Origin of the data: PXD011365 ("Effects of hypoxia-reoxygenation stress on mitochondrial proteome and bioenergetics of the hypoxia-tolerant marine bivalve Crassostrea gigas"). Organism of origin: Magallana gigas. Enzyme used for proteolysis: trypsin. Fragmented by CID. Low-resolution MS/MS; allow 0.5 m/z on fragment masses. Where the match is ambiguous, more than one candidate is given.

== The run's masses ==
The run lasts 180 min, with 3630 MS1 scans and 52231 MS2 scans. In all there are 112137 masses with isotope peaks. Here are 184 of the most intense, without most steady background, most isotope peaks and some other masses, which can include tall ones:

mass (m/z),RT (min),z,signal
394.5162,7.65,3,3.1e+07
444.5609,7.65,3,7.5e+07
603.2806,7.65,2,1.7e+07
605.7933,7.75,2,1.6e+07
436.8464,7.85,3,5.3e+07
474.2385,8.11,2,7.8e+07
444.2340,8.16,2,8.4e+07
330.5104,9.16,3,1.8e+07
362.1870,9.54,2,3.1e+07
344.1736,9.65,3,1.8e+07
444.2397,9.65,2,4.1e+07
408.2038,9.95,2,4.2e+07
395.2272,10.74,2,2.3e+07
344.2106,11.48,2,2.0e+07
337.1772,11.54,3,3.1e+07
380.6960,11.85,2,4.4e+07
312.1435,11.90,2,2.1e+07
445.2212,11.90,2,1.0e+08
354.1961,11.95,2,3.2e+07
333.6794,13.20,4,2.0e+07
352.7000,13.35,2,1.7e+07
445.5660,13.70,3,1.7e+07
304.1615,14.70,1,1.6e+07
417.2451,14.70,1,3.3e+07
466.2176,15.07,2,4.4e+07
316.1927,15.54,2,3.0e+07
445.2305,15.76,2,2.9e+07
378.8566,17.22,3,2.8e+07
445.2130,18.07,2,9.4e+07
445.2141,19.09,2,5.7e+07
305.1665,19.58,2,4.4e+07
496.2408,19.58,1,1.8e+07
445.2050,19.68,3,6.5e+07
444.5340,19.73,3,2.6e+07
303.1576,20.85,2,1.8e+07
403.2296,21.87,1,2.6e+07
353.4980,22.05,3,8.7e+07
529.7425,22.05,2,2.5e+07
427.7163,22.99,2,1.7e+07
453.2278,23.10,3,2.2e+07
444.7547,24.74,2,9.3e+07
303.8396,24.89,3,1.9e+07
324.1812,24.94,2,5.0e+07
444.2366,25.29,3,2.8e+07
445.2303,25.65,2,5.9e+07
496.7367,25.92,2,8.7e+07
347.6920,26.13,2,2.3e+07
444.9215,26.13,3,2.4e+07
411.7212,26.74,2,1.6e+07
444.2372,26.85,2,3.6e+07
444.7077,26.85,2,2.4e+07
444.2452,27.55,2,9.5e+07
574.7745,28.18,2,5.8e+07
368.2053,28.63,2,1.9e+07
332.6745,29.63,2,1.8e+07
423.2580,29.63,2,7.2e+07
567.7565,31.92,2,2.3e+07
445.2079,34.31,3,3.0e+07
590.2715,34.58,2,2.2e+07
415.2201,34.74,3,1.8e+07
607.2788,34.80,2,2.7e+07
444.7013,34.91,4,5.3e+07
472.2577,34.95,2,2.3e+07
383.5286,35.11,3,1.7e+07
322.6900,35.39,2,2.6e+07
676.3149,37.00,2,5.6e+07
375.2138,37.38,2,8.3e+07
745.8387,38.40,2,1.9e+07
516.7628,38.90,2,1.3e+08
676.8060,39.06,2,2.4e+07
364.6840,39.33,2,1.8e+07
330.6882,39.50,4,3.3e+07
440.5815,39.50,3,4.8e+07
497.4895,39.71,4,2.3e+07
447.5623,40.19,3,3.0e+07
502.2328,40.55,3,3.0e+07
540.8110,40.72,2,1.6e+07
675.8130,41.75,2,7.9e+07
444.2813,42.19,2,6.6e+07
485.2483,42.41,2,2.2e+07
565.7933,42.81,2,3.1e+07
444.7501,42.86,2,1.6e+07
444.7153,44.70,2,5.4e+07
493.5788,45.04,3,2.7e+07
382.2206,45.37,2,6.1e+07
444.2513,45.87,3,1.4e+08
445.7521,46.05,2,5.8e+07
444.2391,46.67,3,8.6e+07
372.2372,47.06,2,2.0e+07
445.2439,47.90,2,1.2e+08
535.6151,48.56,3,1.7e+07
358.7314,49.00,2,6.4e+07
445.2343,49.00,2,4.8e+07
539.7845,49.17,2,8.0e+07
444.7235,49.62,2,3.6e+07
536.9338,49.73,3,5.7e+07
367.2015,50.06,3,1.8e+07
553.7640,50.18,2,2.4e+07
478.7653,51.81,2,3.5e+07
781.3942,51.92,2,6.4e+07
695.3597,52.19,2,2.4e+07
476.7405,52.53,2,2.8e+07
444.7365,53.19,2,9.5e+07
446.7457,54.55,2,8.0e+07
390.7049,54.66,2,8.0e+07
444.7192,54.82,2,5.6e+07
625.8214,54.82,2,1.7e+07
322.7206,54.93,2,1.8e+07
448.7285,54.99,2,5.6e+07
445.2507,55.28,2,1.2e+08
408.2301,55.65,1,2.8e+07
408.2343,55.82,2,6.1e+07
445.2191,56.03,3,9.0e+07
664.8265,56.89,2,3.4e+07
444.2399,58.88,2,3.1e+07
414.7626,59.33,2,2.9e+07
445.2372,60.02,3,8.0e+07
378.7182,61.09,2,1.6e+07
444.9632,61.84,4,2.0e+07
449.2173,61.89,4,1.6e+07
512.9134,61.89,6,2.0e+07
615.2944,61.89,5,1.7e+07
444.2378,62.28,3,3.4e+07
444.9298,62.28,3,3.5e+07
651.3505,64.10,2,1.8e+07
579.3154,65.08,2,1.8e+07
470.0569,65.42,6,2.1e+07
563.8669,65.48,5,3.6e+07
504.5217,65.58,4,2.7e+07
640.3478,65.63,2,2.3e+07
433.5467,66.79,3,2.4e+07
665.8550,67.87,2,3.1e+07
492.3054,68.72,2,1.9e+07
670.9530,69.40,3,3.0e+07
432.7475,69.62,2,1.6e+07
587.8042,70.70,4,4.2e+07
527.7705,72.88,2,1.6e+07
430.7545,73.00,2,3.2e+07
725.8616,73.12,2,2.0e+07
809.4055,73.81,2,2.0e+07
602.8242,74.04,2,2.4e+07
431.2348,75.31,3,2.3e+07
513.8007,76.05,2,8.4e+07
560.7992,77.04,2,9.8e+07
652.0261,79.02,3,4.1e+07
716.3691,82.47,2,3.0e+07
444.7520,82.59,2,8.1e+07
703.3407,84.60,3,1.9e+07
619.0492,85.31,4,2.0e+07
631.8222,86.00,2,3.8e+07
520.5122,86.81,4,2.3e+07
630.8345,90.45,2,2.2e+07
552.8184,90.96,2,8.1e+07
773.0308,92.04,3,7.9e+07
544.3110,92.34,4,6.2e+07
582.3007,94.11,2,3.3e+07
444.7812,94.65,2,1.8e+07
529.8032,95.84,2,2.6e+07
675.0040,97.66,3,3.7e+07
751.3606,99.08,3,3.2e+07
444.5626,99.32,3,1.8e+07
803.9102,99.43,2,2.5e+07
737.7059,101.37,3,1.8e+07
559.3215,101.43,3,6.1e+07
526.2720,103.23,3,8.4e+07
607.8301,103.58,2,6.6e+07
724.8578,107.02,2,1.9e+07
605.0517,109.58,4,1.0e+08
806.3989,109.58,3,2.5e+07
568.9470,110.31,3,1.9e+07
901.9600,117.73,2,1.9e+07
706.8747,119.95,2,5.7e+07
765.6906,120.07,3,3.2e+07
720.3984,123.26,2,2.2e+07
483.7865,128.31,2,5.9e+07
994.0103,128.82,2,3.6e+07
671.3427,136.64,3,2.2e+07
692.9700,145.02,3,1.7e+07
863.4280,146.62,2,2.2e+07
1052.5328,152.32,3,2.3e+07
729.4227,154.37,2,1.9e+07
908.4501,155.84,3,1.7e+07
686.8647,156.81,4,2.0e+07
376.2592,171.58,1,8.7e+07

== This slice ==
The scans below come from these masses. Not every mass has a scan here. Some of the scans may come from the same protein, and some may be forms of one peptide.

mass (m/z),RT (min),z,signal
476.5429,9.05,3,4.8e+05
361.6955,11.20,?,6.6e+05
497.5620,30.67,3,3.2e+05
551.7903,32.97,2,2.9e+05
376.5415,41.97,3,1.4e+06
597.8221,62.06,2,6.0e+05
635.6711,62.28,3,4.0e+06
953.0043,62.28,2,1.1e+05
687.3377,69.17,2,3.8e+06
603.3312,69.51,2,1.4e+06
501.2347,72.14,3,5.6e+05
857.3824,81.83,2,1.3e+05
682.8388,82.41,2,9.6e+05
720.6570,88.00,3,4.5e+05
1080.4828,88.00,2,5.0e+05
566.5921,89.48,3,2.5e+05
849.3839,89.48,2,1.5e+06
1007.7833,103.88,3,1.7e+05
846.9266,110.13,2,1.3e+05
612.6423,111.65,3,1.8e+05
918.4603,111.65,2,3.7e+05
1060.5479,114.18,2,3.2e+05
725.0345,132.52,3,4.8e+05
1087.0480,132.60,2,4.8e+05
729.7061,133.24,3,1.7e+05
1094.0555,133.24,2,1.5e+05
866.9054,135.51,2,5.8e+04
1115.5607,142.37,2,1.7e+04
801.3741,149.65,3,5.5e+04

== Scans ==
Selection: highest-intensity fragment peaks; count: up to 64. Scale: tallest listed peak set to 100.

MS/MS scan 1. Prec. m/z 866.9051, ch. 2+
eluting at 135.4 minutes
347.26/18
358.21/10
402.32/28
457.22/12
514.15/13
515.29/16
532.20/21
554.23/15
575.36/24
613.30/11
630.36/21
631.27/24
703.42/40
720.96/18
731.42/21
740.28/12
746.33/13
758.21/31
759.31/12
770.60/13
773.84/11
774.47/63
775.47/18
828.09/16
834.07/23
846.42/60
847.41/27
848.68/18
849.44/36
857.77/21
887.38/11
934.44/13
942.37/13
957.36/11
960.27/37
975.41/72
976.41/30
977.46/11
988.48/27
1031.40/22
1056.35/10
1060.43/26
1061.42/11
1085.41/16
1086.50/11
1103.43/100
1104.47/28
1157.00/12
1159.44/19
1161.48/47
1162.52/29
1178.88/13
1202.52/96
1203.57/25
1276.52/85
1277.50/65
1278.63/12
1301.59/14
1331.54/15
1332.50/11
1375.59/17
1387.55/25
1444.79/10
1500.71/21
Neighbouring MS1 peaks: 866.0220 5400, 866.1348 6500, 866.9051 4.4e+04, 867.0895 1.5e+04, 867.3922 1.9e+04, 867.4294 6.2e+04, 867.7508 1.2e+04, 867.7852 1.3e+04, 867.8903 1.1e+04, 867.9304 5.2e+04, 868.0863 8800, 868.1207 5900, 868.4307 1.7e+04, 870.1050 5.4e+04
Sequences that fit:
1. EDLVDWEDTDILNR (confidence 99%)
Assigned peaks:
mz,ion
358.21,b3+
402.32,y3+
457.22,b4+
515.29,y4+
554.23,b5-H2O+
613.30,y5-NH3+
630.36,y5+
731.42,y6+
740.28,b6-H2O+
758.21,b6+
759.31,b6+ isotope
846.42,y7+
847.41,y7+ isotope
857.77,p-H2O++
887.38,b7+
975.41,y8+
976.41,y8+ isotope
1085.41,b9-H2O+
1086.50,b9-H2O+ isotope
1103.43,b9+
1104.47,b9+ isotope
1161.48,y9+
1162.52,y9+ isotope
1276.52,y10+
1277.50,y10+ isotope
1331.54,b11+
1332.50,b11+ isotope
1375.59,y11+

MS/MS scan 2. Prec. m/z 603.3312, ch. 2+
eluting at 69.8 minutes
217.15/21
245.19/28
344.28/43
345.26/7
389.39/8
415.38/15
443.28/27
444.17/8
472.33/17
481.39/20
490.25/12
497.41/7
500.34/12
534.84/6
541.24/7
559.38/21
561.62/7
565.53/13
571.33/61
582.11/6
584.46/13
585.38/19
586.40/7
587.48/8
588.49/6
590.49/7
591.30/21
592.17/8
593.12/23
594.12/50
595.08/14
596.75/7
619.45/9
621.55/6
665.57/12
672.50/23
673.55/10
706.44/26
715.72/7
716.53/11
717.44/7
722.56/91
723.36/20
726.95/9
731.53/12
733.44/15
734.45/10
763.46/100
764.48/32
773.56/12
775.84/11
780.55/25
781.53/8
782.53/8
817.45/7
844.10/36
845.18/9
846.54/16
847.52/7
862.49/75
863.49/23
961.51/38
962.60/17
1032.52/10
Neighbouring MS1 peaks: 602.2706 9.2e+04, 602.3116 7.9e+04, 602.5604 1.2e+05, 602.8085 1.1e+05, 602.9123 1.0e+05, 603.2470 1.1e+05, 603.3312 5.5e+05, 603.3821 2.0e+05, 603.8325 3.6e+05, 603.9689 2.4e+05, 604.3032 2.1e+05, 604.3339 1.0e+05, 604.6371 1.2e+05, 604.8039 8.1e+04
Sequences that fit:
1. MLVVGSETTLR (confidence 99%)
Assigned peaks:
mz,ion
217.15,a2+
245.19,b2+
344.28,b3+
389.39,y3+
415.38,a4+
443.28,b4+
444.17,b4+ isotope
481.39,y9++
490.25,y4+
500.34,b5+
559.38,a6+
587.48,b6+
594.12,p-H2O++
619.45,y5+
706.44,y6+
716.53,b7+
763.46,y7+
764.48,y7+ isotope
817.45,b8+
862.49,y8+
863.49,y8+ isotope
961.51,y9+
962.60,y9+ isotope

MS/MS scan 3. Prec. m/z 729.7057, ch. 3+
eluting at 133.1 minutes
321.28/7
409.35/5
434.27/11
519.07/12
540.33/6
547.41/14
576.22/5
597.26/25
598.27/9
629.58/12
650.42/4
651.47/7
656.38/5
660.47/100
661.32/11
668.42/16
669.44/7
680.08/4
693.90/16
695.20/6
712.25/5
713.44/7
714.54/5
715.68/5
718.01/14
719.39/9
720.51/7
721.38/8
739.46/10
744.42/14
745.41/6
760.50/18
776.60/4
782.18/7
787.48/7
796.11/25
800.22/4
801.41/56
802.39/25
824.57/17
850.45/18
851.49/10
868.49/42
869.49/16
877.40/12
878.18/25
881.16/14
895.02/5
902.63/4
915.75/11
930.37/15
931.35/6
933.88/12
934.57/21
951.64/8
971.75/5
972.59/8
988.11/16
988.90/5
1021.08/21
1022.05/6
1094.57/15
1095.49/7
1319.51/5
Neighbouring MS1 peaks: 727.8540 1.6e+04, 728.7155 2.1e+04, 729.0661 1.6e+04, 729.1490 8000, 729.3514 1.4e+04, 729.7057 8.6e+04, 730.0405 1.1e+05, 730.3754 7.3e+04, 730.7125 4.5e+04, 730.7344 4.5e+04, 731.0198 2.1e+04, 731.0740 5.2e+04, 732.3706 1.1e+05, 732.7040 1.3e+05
Sequences that fit:
1. VLTILQAEPEYEGFYIC[Propionamide]K (confidence 75%)
Assigned peaks:
mz,ion
321.28,y2+
409.35,b4-H2O+
434.27,y3+
540.33,b5+
547.41,y8++
597.26,y4+
598.27,y4+ isotope
629.58,b11++
650.42,b6-H2O+
660.47,y10++
668.42,b6+
669.44,b6+ isotope
693.90,b12++
713.44,b13-H2O++
721.38,b7-H2O+
739.46,b7+
744.42,y5+
745.41,y5+ isotope
760.50,y12++
796.11,b14++
801.41,y6+
802.39,y6+ isotope
824.57,y13++
850.45,b8-H2O+
868.49,b8+
869.49,b8+ isotope
877.40,b15++
881.16,y14++
930.37,y7+
931.35,y7+ isotope
933.88,b16++
988.11,y16++
1021.08,b17++
1094.57,b10+
1095.49,b10+ isotope
1319.51,y10+

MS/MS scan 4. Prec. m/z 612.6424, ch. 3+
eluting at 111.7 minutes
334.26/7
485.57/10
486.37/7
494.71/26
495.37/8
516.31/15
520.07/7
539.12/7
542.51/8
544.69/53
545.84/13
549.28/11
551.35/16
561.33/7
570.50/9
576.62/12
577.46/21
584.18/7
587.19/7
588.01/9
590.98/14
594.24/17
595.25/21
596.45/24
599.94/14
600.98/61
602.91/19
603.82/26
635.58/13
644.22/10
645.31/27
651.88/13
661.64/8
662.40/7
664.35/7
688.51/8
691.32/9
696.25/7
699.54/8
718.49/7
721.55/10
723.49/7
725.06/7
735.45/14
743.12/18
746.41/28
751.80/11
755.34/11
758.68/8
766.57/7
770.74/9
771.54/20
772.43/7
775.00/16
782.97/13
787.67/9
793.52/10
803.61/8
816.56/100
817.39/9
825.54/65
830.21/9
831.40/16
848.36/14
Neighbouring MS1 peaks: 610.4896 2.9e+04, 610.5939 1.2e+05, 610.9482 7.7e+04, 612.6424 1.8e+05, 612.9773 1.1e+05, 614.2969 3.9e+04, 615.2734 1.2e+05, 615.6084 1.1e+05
Sequences that fit:
1. SVFSQDALNQTEEVLR (confidence 99%)
Assigned peaks:
mz,ion
334.26,b3+
494.71,y8++
516.31,y4+
549.28,b5+
551.35,y9++
596.45,b11++
645.31,y5+
664.35,b6+
746.41,y6+
751.80,y13++
775.00,b14++
816.56,y14-H2O++
825.54,y14++
831.40,b15++ or b8-NH3+
848.36,b8+

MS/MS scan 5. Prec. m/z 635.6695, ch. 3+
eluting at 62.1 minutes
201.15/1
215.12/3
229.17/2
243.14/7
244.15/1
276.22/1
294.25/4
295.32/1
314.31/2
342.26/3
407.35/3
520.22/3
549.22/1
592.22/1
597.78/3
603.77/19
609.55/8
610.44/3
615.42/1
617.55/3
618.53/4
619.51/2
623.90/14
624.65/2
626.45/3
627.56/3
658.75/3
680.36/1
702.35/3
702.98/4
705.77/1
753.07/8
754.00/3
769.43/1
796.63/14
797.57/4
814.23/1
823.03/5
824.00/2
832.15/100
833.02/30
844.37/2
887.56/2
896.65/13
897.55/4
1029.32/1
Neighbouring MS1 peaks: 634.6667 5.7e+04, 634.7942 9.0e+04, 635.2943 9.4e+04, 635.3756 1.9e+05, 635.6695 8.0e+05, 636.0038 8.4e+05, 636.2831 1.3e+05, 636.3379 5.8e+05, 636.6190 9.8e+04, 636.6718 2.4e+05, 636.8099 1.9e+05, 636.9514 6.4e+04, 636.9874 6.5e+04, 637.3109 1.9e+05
Sequences that fit:
1. IEASTSVPEREPISVYK (confidence 98%)
Assigned peaks:
mz,ion
215.12,a2+
243.14,b2+
609.55,y10++ or y5+
658.75,y11++
702.35,y12++
753.07,y13++
796.63,y14++
823.03,y15-H2O++
832.15,y15++
887.56,y16-H2O++
896.65,y16++

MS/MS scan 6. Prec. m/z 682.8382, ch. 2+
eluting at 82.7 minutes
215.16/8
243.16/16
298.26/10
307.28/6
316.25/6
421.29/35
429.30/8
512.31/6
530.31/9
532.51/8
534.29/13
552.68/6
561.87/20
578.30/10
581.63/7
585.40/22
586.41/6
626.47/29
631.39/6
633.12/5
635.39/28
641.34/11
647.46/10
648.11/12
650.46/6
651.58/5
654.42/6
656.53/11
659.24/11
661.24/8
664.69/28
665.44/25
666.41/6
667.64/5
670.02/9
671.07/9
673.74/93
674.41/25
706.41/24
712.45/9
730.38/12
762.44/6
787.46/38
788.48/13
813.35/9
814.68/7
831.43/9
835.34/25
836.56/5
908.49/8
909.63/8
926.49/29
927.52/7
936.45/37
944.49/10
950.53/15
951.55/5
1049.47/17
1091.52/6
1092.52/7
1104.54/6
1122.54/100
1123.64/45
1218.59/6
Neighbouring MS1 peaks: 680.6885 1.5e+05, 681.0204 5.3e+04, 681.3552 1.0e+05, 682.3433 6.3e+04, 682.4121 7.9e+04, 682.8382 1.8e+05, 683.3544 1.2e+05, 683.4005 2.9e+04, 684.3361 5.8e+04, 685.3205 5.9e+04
Sequences that fit:
1. DSILTEATINC[Carbamidomethyl]K (confidence 99%)
Assigned peaks:
mz,ion
298.26,b3-H2O+
307.28,y2+
316.25,b3+
421.29,y3+
429.30,b4+
512.31,b5-H2O+
530.31,b5+
534.29,y4+
631.39,a6+
635.39,y5+
641.34,b6-H2O+
659.24,b6+
673.74,p-H2O++
706.41,y6+
712.45,b7-H2O+
730.38,b7+
813.35,b8-H2O+
831.43,b8+
835.34,y7+
926.49,b9-H2O+
927.52,b9-H2O+ isotope
936.45,y8+
944.49,b9+
1049.47,y9+
1218.59,b11+

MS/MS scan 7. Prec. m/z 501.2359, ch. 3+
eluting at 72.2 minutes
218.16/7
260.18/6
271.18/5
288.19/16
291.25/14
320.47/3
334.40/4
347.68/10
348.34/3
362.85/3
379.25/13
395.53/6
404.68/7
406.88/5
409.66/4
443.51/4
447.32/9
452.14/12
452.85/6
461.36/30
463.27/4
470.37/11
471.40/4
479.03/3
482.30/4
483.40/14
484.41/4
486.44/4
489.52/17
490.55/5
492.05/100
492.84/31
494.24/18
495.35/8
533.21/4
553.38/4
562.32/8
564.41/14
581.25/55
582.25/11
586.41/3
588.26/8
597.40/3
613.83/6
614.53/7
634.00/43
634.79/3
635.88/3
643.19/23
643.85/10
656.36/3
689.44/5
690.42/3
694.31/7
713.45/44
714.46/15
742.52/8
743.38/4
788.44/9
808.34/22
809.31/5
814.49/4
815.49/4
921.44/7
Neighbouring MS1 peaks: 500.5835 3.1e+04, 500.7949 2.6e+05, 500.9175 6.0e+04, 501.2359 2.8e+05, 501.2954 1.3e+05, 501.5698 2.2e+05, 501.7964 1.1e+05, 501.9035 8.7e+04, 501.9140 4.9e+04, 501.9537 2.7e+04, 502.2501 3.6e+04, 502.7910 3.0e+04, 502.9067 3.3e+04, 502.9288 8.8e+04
Sequences that fit:
1. DTNDKYAISDFGR (confidence 99%)
Assigned peaks:
mz,ion
291.25,y5++
347.68,y6++
379.25,y3+
404.68,b7++
452.14,b8-H2O++
461.36,b8++
494.24,y4+
562.32,b10++
581.25,y5+
582.25,y5+ isotope
586.41,y10++
643.19,y11++
694.31,y6+
808.34,b7+
809.31,b7+ isotope
921.44,b8+

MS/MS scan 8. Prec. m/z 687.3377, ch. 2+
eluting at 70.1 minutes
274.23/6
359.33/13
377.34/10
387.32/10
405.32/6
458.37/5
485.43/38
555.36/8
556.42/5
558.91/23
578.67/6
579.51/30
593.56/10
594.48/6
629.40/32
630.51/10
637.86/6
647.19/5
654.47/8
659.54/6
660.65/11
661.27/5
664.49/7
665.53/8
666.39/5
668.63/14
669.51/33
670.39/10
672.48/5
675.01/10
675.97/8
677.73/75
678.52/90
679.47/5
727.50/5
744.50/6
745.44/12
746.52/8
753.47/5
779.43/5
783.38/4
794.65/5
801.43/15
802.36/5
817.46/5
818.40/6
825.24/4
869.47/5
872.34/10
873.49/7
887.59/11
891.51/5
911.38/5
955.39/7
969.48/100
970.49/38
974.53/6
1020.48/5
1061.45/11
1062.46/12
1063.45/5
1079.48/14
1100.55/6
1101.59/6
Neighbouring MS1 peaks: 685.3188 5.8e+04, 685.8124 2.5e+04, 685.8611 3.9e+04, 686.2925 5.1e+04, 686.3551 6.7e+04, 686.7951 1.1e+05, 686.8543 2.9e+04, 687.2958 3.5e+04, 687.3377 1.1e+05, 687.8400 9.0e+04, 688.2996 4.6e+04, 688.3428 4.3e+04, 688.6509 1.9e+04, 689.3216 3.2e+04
Sequences that fit:
1. LGSFPAGDPEEVR (confidence 99%)
Assigned peaks:
mz,ion
274.23,y2+
377.34,a4+
387.32,b4-H2O+
405.32,b4+
485.43,y9++
555.36,b6-H2O+
558.91,y10++
593.56,y11-H2O++
629.40,y5+
630.51,y5+ isotope
678.52,p-H2O++
744.50,y6+
745.44,b8+
783.38,y7-H2O+
801.43,y7+
802.36,y7+ isotope
872.34,y8+
873.49,y8+ isotope
969.48,y9+
970.49,y9+ isotope
1100.55,b11+

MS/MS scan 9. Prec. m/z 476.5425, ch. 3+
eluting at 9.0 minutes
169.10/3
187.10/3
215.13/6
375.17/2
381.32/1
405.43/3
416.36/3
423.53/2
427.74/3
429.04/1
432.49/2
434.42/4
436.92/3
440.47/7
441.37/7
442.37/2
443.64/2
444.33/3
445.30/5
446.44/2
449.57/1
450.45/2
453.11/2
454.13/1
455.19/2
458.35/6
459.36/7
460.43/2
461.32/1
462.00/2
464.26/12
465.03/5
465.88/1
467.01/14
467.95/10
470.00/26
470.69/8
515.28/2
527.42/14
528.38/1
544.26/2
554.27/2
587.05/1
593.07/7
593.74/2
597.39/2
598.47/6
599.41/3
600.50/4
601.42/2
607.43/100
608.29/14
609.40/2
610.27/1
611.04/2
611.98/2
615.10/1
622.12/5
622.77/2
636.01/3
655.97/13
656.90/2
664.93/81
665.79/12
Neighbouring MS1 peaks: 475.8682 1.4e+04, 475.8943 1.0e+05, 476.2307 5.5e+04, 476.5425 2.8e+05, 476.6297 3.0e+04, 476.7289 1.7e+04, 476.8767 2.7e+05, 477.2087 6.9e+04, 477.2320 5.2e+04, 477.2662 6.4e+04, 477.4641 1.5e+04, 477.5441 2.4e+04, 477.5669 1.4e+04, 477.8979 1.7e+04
Sequences that fit:
1. VDC[Carbamidomethyl]TASEETC[Carbamidomethyl]KK (confidence 80%)
Assigned peaks:
mz,ion
187.10,a2+
215.13,b2+
375.17,b3+
527.42,y9++
607.43,y10++
655.97,y11-H2O++
664.93,y11++

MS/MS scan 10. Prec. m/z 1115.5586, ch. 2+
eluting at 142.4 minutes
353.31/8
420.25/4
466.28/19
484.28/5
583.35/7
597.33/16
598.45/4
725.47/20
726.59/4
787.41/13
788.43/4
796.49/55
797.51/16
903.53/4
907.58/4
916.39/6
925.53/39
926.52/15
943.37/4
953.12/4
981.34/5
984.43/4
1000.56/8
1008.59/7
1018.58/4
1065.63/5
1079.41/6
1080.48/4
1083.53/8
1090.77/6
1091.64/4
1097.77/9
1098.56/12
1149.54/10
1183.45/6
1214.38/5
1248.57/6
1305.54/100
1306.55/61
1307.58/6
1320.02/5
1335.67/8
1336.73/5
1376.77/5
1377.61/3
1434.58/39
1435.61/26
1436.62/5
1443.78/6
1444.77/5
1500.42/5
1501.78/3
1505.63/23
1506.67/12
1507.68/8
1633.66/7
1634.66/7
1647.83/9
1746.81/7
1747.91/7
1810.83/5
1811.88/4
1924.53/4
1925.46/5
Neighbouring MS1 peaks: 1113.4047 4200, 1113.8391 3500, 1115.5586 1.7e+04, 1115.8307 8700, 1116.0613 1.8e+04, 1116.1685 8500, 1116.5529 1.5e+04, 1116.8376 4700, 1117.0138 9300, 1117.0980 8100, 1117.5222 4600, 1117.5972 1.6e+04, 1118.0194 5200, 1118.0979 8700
Sequences that fit:
1. [Carbamidomethyl]-VLTILQAEPEYEGFYIC[Carbamidomethyl]K (confidence 75%)
Assigned peaks:
mz,ion
353.31,b3-H2O+
420.25,y3+
466.28,b4-H2O+
484.28,b4+
583.35,y4+
597.33,b5+
598.45,b5+ isotope
725.47,b6+
726.59,b6+ isotope
787.41,y6+
788.43,y6+ isotope
796.49,b7+
797.51,b7+ isotope
907.58,b8-H2O+
916.39,y7+
925.53,b8+
926.52,b8+ isotope
1079.41,y8+
1080.48,y8+ isotope
1305.54,y10+
1306.55,y10+ isotope
1434.58,y11+
1435.61,y11+ isotope
1443.78,b12+
1444.77,b12+ isotope
1505.63,y12+
1506.67,y12+ isotope
1633.66,y13+
1634.66,y13+ isotope
1647.83,b14+
1746.81,y14+
1747.91,y14+ isotope
1810.83,b15+
1811.88,b15+ isotope

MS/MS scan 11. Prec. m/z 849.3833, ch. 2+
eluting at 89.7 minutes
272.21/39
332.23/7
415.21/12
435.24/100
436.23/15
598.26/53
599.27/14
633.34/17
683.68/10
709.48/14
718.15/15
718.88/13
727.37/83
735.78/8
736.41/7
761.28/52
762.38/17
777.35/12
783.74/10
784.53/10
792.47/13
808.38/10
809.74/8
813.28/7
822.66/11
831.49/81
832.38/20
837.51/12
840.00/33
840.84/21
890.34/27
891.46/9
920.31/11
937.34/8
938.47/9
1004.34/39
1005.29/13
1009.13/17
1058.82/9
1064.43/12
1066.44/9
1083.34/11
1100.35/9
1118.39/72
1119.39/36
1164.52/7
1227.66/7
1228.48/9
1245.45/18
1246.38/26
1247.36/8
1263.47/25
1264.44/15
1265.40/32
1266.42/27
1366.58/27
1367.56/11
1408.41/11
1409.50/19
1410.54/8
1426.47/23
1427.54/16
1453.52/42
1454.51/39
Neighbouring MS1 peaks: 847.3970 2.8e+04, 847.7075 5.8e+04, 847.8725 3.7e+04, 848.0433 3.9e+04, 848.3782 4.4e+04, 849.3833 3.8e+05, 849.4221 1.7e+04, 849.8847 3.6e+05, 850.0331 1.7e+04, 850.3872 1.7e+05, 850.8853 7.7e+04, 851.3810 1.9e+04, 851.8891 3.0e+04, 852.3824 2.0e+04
Sequences that fit:
1. MISTFNNEYYYPR (confidence 99%)
Assigned peaks:
mz,ion
272.21,y2+
332.23,b3+
415.21,b4-H2O+
435.24,y3+
436.23,y3+ isotope
598.26,y4+
599.27,y4+ isotope
633.34,y9++
683.68,y10++
727.37,y11++
761.28,y5+
762.38,y5+ isotope
783.74,y12++
808.38,b7+
840.00,p-H2O++
890.34,y6+
891.46,y6+ isotope
920.31,b8-NH3+
937.34,b8+
1004.34,y7+
1005.29,y7+ isotope
1083.34,b9-NH3+
1100.35,b9+
1118.39,y8+
1119.39,y8+ isotope
1245.45,b10-H2O+
1246.38,b10-NH3+
1247.36,b10-NH3+ isotope
1263.47,b10+
1264.44,b10+ isotope
1265.40,y9+
1266.42,y9+ isotope
1366.58,y10+
1367.56,y10+ isotope
1409.50,b11-NH3+
1410.54,b11-NH3+ isotope
1426.47,b11+
1427.54,b11+ isotope
1453.52,y11+
1454.51,y11+ isotope

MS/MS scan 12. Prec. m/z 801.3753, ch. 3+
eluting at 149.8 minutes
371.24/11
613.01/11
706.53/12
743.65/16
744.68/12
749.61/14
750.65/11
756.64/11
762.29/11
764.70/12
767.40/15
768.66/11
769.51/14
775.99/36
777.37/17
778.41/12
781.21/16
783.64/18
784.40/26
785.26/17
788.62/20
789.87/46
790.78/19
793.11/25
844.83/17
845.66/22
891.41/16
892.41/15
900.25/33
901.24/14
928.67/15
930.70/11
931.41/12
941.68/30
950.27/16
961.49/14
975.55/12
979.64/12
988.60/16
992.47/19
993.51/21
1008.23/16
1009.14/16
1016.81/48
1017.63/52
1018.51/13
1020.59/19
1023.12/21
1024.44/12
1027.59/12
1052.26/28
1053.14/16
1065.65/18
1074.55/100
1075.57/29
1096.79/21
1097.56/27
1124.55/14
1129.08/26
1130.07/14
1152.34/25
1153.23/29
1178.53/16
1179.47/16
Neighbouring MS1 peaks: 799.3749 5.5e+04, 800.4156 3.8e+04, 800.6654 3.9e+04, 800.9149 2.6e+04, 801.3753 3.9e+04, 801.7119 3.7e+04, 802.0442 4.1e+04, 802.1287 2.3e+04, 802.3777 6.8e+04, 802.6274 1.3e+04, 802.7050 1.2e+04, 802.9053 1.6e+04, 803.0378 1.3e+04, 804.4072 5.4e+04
Sequences that fit:
1. VGVDGNGDLHFLWTNTNDWNK (confidence 90%)
Assigned peaks:
mz,ion
371.24,b4+
613.01,b12++
756.64,b14++
777.37,y6+
788.62,y12++
844.83,y13++
891.41,y7+
992.47,y8+
1016.81,y17++
1152.34,y20++
1178.53,y9+

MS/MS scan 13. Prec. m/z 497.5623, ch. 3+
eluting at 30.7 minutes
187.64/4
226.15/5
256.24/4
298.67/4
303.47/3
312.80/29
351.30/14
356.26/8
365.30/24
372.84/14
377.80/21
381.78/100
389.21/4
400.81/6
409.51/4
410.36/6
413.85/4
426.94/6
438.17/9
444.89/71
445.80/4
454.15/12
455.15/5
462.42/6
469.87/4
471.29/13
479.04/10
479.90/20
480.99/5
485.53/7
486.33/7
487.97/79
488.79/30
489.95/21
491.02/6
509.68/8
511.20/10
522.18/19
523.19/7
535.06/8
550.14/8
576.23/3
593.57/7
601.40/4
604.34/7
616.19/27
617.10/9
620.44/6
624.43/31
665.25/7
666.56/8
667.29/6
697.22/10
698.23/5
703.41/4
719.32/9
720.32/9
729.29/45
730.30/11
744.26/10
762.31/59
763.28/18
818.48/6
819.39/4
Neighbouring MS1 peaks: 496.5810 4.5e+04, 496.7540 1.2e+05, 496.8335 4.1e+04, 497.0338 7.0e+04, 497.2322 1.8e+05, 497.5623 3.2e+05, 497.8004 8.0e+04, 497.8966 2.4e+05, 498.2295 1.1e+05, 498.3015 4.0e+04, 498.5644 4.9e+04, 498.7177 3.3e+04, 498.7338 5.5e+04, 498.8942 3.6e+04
Sequences that fit:
1. DKPTC[Propionamide]LPDSQC[Carbamidomethyl]R (confidence 65%)
Assigned peaks:
mz,ion
226.15,b2-H2O+
365.30,b6++
372.84,y6-H2O++
381.78,y6++
413.85,b7++
438.17,y7++
471.29,b8++
550.14,y4+
616.19,b5+
617.10,b5+ isotope
624.43,y10++
665.25,y5+
729.29,b6+
730.30,b6+ isotope
762.31,y6+
763.28,y6+ isotope

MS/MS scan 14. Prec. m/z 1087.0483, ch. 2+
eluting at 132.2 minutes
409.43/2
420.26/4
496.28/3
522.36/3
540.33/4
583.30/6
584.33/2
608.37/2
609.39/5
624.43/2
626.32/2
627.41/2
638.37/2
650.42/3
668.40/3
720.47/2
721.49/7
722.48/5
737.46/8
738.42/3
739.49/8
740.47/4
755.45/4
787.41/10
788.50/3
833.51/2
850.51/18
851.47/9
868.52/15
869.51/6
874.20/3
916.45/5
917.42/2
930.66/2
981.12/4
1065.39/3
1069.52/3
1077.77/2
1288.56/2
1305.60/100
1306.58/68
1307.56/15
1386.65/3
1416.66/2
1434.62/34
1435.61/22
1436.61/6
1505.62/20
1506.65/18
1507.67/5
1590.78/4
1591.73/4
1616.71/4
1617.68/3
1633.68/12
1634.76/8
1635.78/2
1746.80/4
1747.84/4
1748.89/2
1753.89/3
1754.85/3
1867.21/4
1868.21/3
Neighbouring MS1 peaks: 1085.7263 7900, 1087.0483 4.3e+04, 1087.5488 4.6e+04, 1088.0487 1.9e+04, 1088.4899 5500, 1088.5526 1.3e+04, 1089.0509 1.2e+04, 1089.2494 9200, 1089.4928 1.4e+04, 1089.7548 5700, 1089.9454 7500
Sequences that fit:
1. VLTILQAEPEYEGFYIC[Carbamidomethyl]K (confidence 99%)
Assigned peaks:
mz,ion
409.43,b4-H2O+
420.26,y3+
522.36,b5-H2O+
540.33,b5+
583.30,y4+
584.33,y4+ isotope
650.42,b6-H2O+
668.40,b6+
721.49,b7-H2O+
739.49,b7+
740.47,b7+ isotope
787.41,y6+
788.50,y6+ isotope
850.51,b8-H2O+
868.52,b8+
869.51,b8+ isotope
916.45,y7+
917.42,y7+ isotope
930.66,y15++
981.12,y16++
1288.56,y10-NH3+
1305.60,y10+
1306.58,y10+ isotope
1386.65,b12+
1416.66,y11-H2O+
1434.62,y11+
1435.61,y11+ isotope
1505.62,y12+
1506.65,y12+ isotope
1590.78,b14+
1591.73,b14+ isotope
1616.71,y13-NH3+
1617.68,y13-NH3+ isotope
1633.68,y13+
1634.76,y13+ isotope
1746.80,y14+
1747.84,y14+ isotope
1753.89,b15+
1754.85,b15+ isotope

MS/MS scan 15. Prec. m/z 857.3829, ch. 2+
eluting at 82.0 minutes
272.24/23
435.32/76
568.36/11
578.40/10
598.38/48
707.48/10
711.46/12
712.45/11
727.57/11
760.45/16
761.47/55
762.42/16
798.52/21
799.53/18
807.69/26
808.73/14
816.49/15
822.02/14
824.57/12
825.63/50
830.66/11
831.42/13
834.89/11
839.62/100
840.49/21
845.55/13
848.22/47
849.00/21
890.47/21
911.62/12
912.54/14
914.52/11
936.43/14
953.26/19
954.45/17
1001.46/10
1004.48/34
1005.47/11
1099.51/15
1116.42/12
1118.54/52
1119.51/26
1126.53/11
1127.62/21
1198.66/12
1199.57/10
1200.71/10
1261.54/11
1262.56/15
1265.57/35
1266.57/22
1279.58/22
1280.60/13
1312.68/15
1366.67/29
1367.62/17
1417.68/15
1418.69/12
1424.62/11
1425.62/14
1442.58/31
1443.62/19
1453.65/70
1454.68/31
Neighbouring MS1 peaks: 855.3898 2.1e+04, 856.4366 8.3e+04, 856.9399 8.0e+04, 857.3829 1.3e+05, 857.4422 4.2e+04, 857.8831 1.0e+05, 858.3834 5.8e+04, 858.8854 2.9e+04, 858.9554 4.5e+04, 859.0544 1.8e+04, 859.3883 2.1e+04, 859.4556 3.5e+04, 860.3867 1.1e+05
Compared with scan 11, the neutral mass is about 16.00 Da heavier. Shared peaks include scan 11's y5+, y6+, y7+, y8+, y9+, y10+, y11+ and y11++. Moved by the same mass: that scan's b9+ to 1116.42, b10+ to 1279.58, b11+ to 1442.58.
Sequences that fit:
1. M[Oxidation]ISTFNNEYYYPR (confidence 99%)
Assigned peaks:
mz,ion
272.24,y2+
435.32,y3+
568.36,a5+
578.40,b5-H2O+
598.38,y4+
727.57,y11++
761.47,y5+
762.42,y5+ isotope
848.22,p-H2O++
890.47,y6+
936.43,b8-NH3+
1004.48,y7+
1005.47,y7+ isotope
1099.51,b9-NH3+
1116.42,b9+
1118.54,y8+
1119.51,y8+ isotope
1261.54,b10-H2O+
1262.56,b10-NH3+
1265.57,y9+
1266.57,y9+ isotope
1279.58,b10+
1280.60,b10+ isotope
1366.67,y10+
1367.62,y10+ isotope
1424.62,b11-H2O+
1425.62,b11-NH3+
1442.58,b11+
1443.62,b11+ isotope
1453.65,y11+
1454.68,y11+ isotope

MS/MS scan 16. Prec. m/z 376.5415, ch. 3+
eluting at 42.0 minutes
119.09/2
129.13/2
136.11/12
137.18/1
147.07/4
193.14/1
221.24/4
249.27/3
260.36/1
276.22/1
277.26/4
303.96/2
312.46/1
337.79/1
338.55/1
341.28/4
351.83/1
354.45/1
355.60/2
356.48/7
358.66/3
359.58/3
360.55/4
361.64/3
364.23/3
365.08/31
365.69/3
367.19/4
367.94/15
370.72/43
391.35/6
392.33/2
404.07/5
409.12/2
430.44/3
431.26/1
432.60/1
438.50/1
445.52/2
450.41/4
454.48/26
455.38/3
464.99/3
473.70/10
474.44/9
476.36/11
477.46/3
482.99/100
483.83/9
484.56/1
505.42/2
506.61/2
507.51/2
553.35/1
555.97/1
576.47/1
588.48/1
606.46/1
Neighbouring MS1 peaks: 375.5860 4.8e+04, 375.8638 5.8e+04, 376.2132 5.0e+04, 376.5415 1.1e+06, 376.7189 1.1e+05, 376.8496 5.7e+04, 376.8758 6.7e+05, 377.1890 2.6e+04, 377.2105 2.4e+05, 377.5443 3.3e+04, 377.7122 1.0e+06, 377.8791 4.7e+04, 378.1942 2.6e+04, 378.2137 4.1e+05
Sequences that fit:
1. YGTSLSKPFK (confidence 98%)
Assigned peaks:
mz,ion
136.11,Y immonium
147.07,y1+
221.24,b2+
277.26,y2-NH3+
370.72,p-H2O+++
391.35,y3+
404.07,y7++
454.48,y8++
482.99,y9++

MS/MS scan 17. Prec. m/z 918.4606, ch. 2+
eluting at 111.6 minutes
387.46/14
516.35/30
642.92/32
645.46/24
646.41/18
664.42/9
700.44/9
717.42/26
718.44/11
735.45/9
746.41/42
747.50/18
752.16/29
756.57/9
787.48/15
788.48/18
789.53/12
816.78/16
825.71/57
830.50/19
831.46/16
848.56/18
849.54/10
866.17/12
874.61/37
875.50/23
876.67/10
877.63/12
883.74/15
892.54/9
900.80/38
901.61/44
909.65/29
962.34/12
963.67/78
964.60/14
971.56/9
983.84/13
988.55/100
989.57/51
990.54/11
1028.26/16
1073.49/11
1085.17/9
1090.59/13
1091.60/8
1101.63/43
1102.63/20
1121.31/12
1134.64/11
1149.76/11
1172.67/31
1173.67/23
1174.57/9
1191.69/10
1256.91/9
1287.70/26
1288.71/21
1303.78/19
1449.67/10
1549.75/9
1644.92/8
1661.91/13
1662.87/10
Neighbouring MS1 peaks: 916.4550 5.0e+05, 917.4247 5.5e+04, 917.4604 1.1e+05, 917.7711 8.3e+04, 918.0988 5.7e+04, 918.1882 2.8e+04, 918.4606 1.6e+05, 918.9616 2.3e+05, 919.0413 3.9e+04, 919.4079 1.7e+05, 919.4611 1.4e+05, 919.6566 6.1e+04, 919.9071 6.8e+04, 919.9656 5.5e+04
The same neutral mass as scan 4, in a different charge state and at about the same time. The peaks in common include that scan's b6+, b8+, y4+, y5+, y6+, y13++ and y14++.
Sequences that fit:
1. SVFSQDALNQTEEVLR (confidence 99%)
Assigned peaks:
mz,ion
387.46,y3+
516.35,y4+
645.46,y5+
664.42,b6+
717.42,b7-H2O+
735.45,b7+
746.41,y6+
747.50,y6+ isotope
752.16,y13++
825.71,y14++
830.50,b8-H2O+
848.56,b8+
849.54,b8+ isotope
874.61,y7+
875.50,y7+ isotope
909.65,p-H2O++
971.56,y8-NH3+
988.55,y8+
989.57,y8+ isotope
1073.49,b10-NH3+
1090.59,b10+
1091.60,b10+ isotope
1101.63,y9+
1102.63,y9+ isotope
1172.67,y10+
1173.67,y10+ isotope
1191.69,b11+
1287.70,y11+
1288.71,y11+ isotope
1449.67,b13+
1661.91,b15+
1662.87,b15+ isotope

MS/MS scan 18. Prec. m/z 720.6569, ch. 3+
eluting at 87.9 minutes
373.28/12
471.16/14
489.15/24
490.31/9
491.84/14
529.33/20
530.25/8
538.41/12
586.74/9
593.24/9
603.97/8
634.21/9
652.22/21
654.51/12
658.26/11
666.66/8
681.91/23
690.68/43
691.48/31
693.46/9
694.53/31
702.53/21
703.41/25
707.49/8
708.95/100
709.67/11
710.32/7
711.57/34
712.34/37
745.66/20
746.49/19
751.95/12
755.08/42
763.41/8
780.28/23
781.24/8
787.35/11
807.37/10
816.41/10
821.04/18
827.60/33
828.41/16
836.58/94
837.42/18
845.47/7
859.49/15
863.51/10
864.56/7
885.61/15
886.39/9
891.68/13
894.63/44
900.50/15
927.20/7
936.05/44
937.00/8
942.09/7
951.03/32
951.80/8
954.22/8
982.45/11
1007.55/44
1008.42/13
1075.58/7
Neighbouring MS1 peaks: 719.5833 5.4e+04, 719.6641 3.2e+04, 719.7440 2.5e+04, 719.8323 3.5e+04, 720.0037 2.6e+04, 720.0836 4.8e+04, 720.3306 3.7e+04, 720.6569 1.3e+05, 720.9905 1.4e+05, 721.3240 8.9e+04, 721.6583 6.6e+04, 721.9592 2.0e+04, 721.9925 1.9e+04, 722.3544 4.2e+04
Sequences that fit:
1. GSDTGAYQC[Propionamide]MSENSEGVLLK (confidence 90%)
Assigned peaks:
mz,ion
373.28,y3+
471.16,b6-H2O+
489.15,b6+
490.31,b6+ isotope
529.33,y5+
530.25,y5+ isotope
538.41,y10++
586.74,b11++
603.97,y11++
634.21,b7-H2O+
652.22,b7+
658.26,y6+
690.68,y12++
751.95,b14++
755.08,y13++
780.28,b8+
781.24,b8+ isotope
807.37,b15-H2O++
816.41,b15++
836.58,y14++
859.49,y8+
894.63,b17++
900.50,y16++
951.03,y17++ or b18++
954.22,b9+
1007.55,b19++
1075.58,y10+

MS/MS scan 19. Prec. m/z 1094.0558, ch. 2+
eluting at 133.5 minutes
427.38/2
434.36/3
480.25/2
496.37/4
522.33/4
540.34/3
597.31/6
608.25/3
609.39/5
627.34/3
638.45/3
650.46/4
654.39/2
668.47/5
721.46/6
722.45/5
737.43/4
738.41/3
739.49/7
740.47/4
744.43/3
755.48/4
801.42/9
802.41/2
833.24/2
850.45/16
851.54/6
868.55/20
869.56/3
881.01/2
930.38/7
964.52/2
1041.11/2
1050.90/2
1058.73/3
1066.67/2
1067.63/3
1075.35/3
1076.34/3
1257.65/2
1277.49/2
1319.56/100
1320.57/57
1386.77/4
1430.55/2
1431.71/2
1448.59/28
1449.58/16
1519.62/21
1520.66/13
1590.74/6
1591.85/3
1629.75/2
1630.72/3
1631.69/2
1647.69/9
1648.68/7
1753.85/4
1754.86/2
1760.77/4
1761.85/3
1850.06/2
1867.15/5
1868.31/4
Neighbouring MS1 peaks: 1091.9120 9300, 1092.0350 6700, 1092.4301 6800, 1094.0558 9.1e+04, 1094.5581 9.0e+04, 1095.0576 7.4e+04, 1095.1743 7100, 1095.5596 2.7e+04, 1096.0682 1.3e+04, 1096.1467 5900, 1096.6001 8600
Compared with scan 14, this peptide measures about 14.02 Da heavier. Shared peaks include scan 14's b5+, b6+, b7+, b8+, b12+, b14+ and b15+. Moved by the same mass: scan 14's y3+ to 434.36, y4+ to 597.31, y6+ to 801.42, y7+ to 930.38, y10+ to 1319.56.
Sequences that fit:
1. VLTILQAEPEYEGFYIC[Propionamide]K (confidence 75%)
Assigned peaks:
mz,ion
427.38,b4+
434.36,y3+
522.33,b5-H2O+
540.34,b5+
597.31,y4+
650.46,b6-H2O+
668.47,b6+
721.46,b7-H2O+
739.49,b7+
740.47,b7+ isotope
744.43,y5+
801.42,y6+
802.41,y6+ isotope
850.45,b8-H2O+
868.55,b8+
869.56,b8+ isotope
930.38,y7+
1257.65,b11+
1319.56,y10+
1320.57,y10+ isotope
1386.77,b12+
1430.55,y11-H2O+
1448.59,y11+
1449.58,y11+ isotope
1519.62,y12+
1520.66,y12+ isotope
1590.74,b14+
1591.85,b14+ isotope
1629.75,y13-H2O+
1630.72,y13-NH3+
1631.69,y13-NH3+ isotope
1647.69,y13+
1648.68,y13+ isotope
1753.85,b15+
1754.86,b15+ isotope
1760.77,y14+
1761.85,y14+ isotope

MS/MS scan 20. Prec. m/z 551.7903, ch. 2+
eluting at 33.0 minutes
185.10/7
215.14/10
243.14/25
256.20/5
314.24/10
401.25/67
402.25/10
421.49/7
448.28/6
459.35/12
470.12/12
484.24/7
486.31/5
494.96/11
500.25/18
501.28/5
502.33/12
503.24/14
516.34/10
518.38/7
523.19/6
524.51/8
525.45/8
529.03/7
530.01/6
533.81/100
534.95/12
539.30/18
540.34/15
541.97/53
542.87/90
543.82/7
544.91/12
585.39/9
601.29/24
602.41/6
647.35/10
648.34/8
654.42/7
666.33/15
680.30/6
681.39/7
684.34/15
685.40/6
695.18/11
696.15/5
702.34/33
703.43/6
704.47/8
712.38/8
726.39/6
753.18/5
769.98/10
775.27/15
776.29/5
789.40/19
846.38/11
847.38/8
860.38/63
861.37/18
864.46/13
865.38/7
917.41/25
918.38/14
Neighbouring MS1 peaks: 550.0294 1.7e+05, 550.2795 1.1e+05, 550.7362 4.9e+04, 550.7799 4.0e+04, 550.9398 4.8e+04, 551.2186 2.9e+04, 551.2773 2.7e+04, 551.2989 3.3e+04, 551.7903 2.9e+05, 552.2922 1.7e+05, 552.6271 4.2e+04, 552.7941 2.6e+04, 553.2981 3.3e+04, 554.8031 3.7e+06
Sequences that fit:
1. IEASTTVPER (confidence 99%)
Assigned peaks:
mz,ion
215.14,a2+
243.14,b2+
314.24,b3+
401.25,y3+ or b4+
484.24,b5-H2O+
500.25,y4+
501.28,y4+ isotope
502.33,b5+
542.87,p-H2O++
601.29,y5+
602.41,y5+ isotope
684.34,b7-H2O+ or y6-H2O+
702.34,y6+
703.43,y6+ isotope
789.40,y7+
860.38,y8+
861.37,y8+ isotope

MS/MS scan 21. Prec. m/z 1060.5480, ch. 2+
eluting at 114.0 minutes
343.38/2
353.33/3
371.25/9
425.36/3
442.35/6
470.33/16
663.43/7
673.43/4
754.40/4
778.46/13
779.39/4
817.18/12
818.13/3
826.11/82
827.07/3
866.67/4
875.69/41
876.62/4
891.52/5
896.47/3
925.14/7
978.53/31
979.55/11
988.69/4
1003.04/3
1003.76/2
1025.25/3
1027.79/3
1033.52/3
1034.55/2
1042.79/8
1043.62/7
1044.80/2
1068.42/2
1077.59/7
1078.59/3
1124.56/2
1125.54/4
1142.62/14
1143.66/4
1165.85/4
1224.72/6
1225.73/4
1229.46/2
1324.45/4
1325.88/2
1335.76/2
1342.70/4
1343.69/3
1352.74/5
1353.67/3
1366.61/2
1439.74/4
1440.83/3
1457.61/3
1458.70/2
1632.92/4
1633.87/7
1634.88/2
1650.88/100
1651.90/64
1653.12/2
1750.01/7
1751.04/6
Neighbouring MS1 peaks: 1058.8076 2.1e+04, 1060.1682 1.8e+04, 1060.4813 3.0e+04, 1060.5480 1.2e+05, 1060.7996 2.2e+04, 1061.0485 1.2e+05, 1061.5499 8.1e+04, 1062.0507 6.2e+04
Sequences that fit:
1. N[Deamidated]GVVVPNSQFVSIDGSTGTLK (confidence 95%)
Assigned peaks:
mz,ion
353.33,b4-H2O+
371.25,b4+
442.35,a5+
470.33,b5+
778.46,y8+
779.39,y8+ isotope
817.18,y16-H2O++
826.11,y16++
875.69,y17++
891.52,y9+
896.47,b9+
925.14,y18++
978.53,y10+
979.55,y10+ isotope
1003.04,y20++
1077.59,y11+
1078.59,y11+ isotope
1124.56,b11-H2O+
1125.54,b11-NH3+
1142.62,b11+
1143.66,b11+ isotope
1224.72,y12+
1225.73,y12+ isotope
1335.76,y13-NH3+
1342.70,b13+
1343.69,b13+ isotope
1352.74,y13+
1353.67,y13+ isotope
1632.92,y16-H2O+
1633.87,y16-NH3+
1634.88,y16-NH3+ isotope
1650.88,y16+
1651.90,y16+ isotope
1750.01,y17+
1751.04,y17+ isotope

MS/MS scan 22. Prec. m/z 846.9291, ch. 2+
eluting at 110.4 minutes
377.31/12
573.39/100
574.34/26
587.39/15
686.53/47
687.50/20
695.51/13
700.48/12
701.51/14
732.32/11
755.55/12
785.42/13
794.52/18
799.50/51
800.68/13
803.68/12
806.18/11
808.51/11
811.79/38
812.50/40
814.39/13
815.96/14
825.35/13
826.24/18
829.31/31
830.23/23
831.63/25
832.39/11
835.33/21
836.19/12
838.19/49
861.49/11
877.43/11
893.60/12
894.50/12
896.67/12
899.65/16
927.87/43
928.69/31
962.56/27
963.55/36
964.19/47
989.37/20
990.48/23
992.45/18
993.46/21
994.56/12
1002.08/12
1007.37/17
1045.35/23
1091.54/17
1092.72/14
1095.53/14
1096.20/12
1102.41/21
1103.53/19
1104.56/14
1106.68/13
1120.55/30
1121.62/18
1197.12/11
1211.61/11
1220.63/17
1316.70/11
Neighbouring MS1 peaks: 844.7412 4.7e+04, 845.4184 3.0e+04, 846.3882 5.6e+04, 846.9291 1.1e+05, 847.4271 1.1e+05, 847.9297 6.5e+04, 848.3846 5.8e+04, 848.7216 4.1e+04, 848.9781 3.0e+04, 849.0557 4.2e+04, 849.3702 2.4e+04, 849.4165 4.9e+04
Sequences that fit:
1. SAAENEEYLLPVVMK (confidence 99%)
Assigned peaks:
mz,ion
377.31,y3+
573.39,y5+
574.34,y5+ isotope
686.53,y6+
687.50,y6+ isotope
799.50,y7+
800.68,y7+ isotope
803.68,y14++
838.19,p-H2O++
877.43,b8-NH3+
962.56,y8+
989.37,b9-H2O+
990.48,b9-NH3+
1007.37,b9+
1091.54,y9+
1092.72,y9+ isotope
1120.55,b10+
1121.62,b10+ isotope
1220.63,y10+
1316.70,b12+

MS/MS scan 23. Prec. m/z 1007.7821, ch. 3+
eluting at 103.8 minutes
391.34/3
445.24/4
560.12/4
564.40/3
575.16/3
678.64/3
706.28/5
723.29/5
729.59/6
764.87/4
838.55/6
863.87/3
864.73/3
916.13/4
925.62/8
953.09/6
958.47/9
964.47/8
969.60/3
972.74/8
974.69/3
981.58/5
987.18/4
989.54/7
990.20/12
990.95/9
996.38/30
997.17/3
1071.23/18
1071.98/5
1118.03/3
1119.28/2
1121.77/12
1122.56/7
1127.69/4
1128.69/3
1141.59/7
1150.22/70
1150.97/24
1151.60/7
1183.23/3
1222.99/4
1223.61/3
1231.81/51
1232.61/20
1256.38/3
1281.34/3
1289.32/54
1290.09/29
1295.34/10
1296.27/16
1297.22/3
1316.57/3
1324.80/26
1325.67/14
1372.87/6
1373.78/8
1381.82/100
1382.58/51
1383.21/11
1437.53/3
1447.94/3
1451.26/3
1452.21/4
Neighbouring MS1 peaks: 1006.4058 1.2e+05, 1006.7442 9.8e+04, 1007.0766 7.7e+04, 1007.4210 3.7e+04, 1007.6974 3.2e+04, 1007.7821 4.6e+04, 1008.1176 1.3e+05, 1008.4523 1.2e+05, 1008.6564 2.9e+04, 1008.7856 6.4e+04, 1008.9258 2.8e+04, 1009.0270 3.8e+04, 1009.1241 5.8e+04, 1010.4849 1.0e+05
Sequences that fit:
1. MQNADYGTYQC[Propionamide]FATNDYGTSLSKPFK (confidence 90%)
Assigned peaks:
mz,ion
391.34,y3+
445.24,b4+
560.12,b5+
564.40,y10++
706.28,b6-NH3+
723.29,b6+
729.59,y13++
764.87,y14++
838.55,y15++
925.62,y16++
964.47,y9+
989.54,y17++
1071.23,y18++
1121.77,y19++
1127.69,y10+
1128.69,y10+ isotope
1150.22,y20++
1231.81,y21++
1289.32,y22++
1324.80,y23++
1381.82,y24++

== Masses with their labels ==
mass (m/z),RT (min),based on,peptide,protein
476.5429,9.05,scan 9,VDC[Carbamidomethyl]TASEETC[Carbamidomethyl]KK (uncertain),"Protein disulfide-isomerase (K1Q7T5), if the peptide is right"
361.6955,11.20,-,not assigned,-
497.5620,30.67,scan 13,DKPTC[Propionamide]LPDSQC[Carbamidomethyl]R (uncertain),"Neural cell adhesion molecule L1 (K1PQF1), if the peptide is right"
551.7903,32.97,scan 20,IEASTTVPER,a variant or close relative of Neural cell adhesion molecule L1 (K1PQF1)
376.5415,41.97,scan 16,YGTSLSKPFK,Neural cell adhesion molecule L1 (K1PQF1)
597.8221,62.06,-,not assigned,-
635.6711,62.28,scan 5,IEASTSVPEREPISVYK,Neural cell adhesion molecule L1 (K1PQF1)
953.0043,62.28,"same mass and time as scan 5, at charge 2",IEASTSVPEREPISVYK,Neural cell adhesion molecule L1 (K1PQF1)
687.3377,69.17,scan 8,LGSFPAGDPEEVR,Neural cell adhesion molecule L1 (K1PQF1)
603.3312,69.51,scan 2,MLVVGSETTLR,Neural cell adhesion molecule L1 (K1PQF1)
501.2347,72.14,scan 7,DTNDKYAISDFGR,Neural cell adhesion molecule L1 (K1PQF1)
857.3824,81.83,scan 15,M[Oxidation]ISTFNNEYYYPR,Neural cell adhesion molecule L1 (K1PQF1)
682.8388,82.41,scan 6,DSILTEATINC[Carbamidomethyl]K,Neural cell adhesion molecule L1 (K1PQF1)
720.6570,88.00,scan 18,GSDTGAYQC[Propionamide]MSENSEGVLLK,Neural cell adhesion molecule L1 (K1PQF1)
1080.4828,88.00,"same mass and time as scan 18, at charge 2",GSDTGAYQC[Propionamide]MSENSEGVLLK,Neural cell adhesion molecule L1 (K1PQF1)
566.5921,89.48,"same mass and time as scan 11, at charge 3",MISTFNNEYYYPR,Neural cell adhesion molecule L1 (K1PQF1)
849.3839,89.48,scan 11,MISTFNNEYYYPR,Neural cell adhesion molecule L1 (K1PQF1)
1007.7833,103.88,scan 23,MQNADYGTYQC[Propionamide]FATNDYGTSLSKPFK,Neural cell adhesion molecule L1 (K1PQF1)
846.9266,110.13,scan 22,SAAENEEYLLPVVMK,DZIP3-like HEPN domain-containing protein (A0A8W8JSV1)
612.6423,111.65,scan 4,SVFSQDALNQTEEVLR,DZIP3-like HEPN domain-containing protein (A0A8W8JSV1)
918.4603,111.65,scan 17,SVFSQDALNQTEEVLR,DZIP3-like HEPN domain-containing protein (A0A8W8JSV1)
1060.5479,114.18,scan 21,N[Deamidated]GVVVPNSQFVSIDGSTGTLK,Neural cell adhesion molecule L1 (K1PQF1)
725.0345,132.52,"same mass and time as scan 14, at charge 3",VLTILQAEPEYEGFYIC[Carbamidomethyl]K,Neural cell adhesion molecule L1 (K1PQF1)
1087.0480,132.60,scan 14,VLTILQAEPEYEGFYIC[Carbamidomethyl]K,Neural cell adhesion molecule L1 (K1PQF1)
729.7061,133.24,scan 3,VLTILQAEPEYEGFYIC[Propionamide]K (uncertain),"Neural cell adhesion molecule L1 (K1PQF1), if the peptide is right"
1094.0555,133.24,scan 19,VLTILQAEPEYEGFYIC[Propionamide]K (uncertain),"Neural cell adhesion molecule L1 (K1PQF1), if the peptide is right"
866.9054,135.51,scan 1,EDLVDWEDTDILNR,Uncharacterized protein (A0A8W8J8B7)
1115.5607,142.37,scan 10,[Carbamidomethyl]-VLTILQAEPEYEGFYIC[Carbamidomethyl]K (uncertain),"Neural cell adhesion molecule L1 (K1PQF1), if the peptide is right"
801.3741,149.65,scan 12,VGVDGNGDLHFLWTNTNDWNK,Neural cell adhesion molecule L1 (K1PQF1)

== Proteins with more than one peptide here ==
- Scans 2, 5, 6, 7, 8, 11, 12, 14, 15, 16, 18, 20, 21 and 23: 13 peptides of Neural cell adhesion molecule L1 (CGI_10015921, K1PQF1, Magallana gigas) or of its close relatives. Scans 3, 10, 13 and 19 may belong here too.
- Scans 4, 17 and 22: 2 peptides of DZIP3-like HEPN domain-containing protein (A0A8W8JSV1, Magallana gigas). These scans cover residues 505-520 and 717-731 of its 814 residues.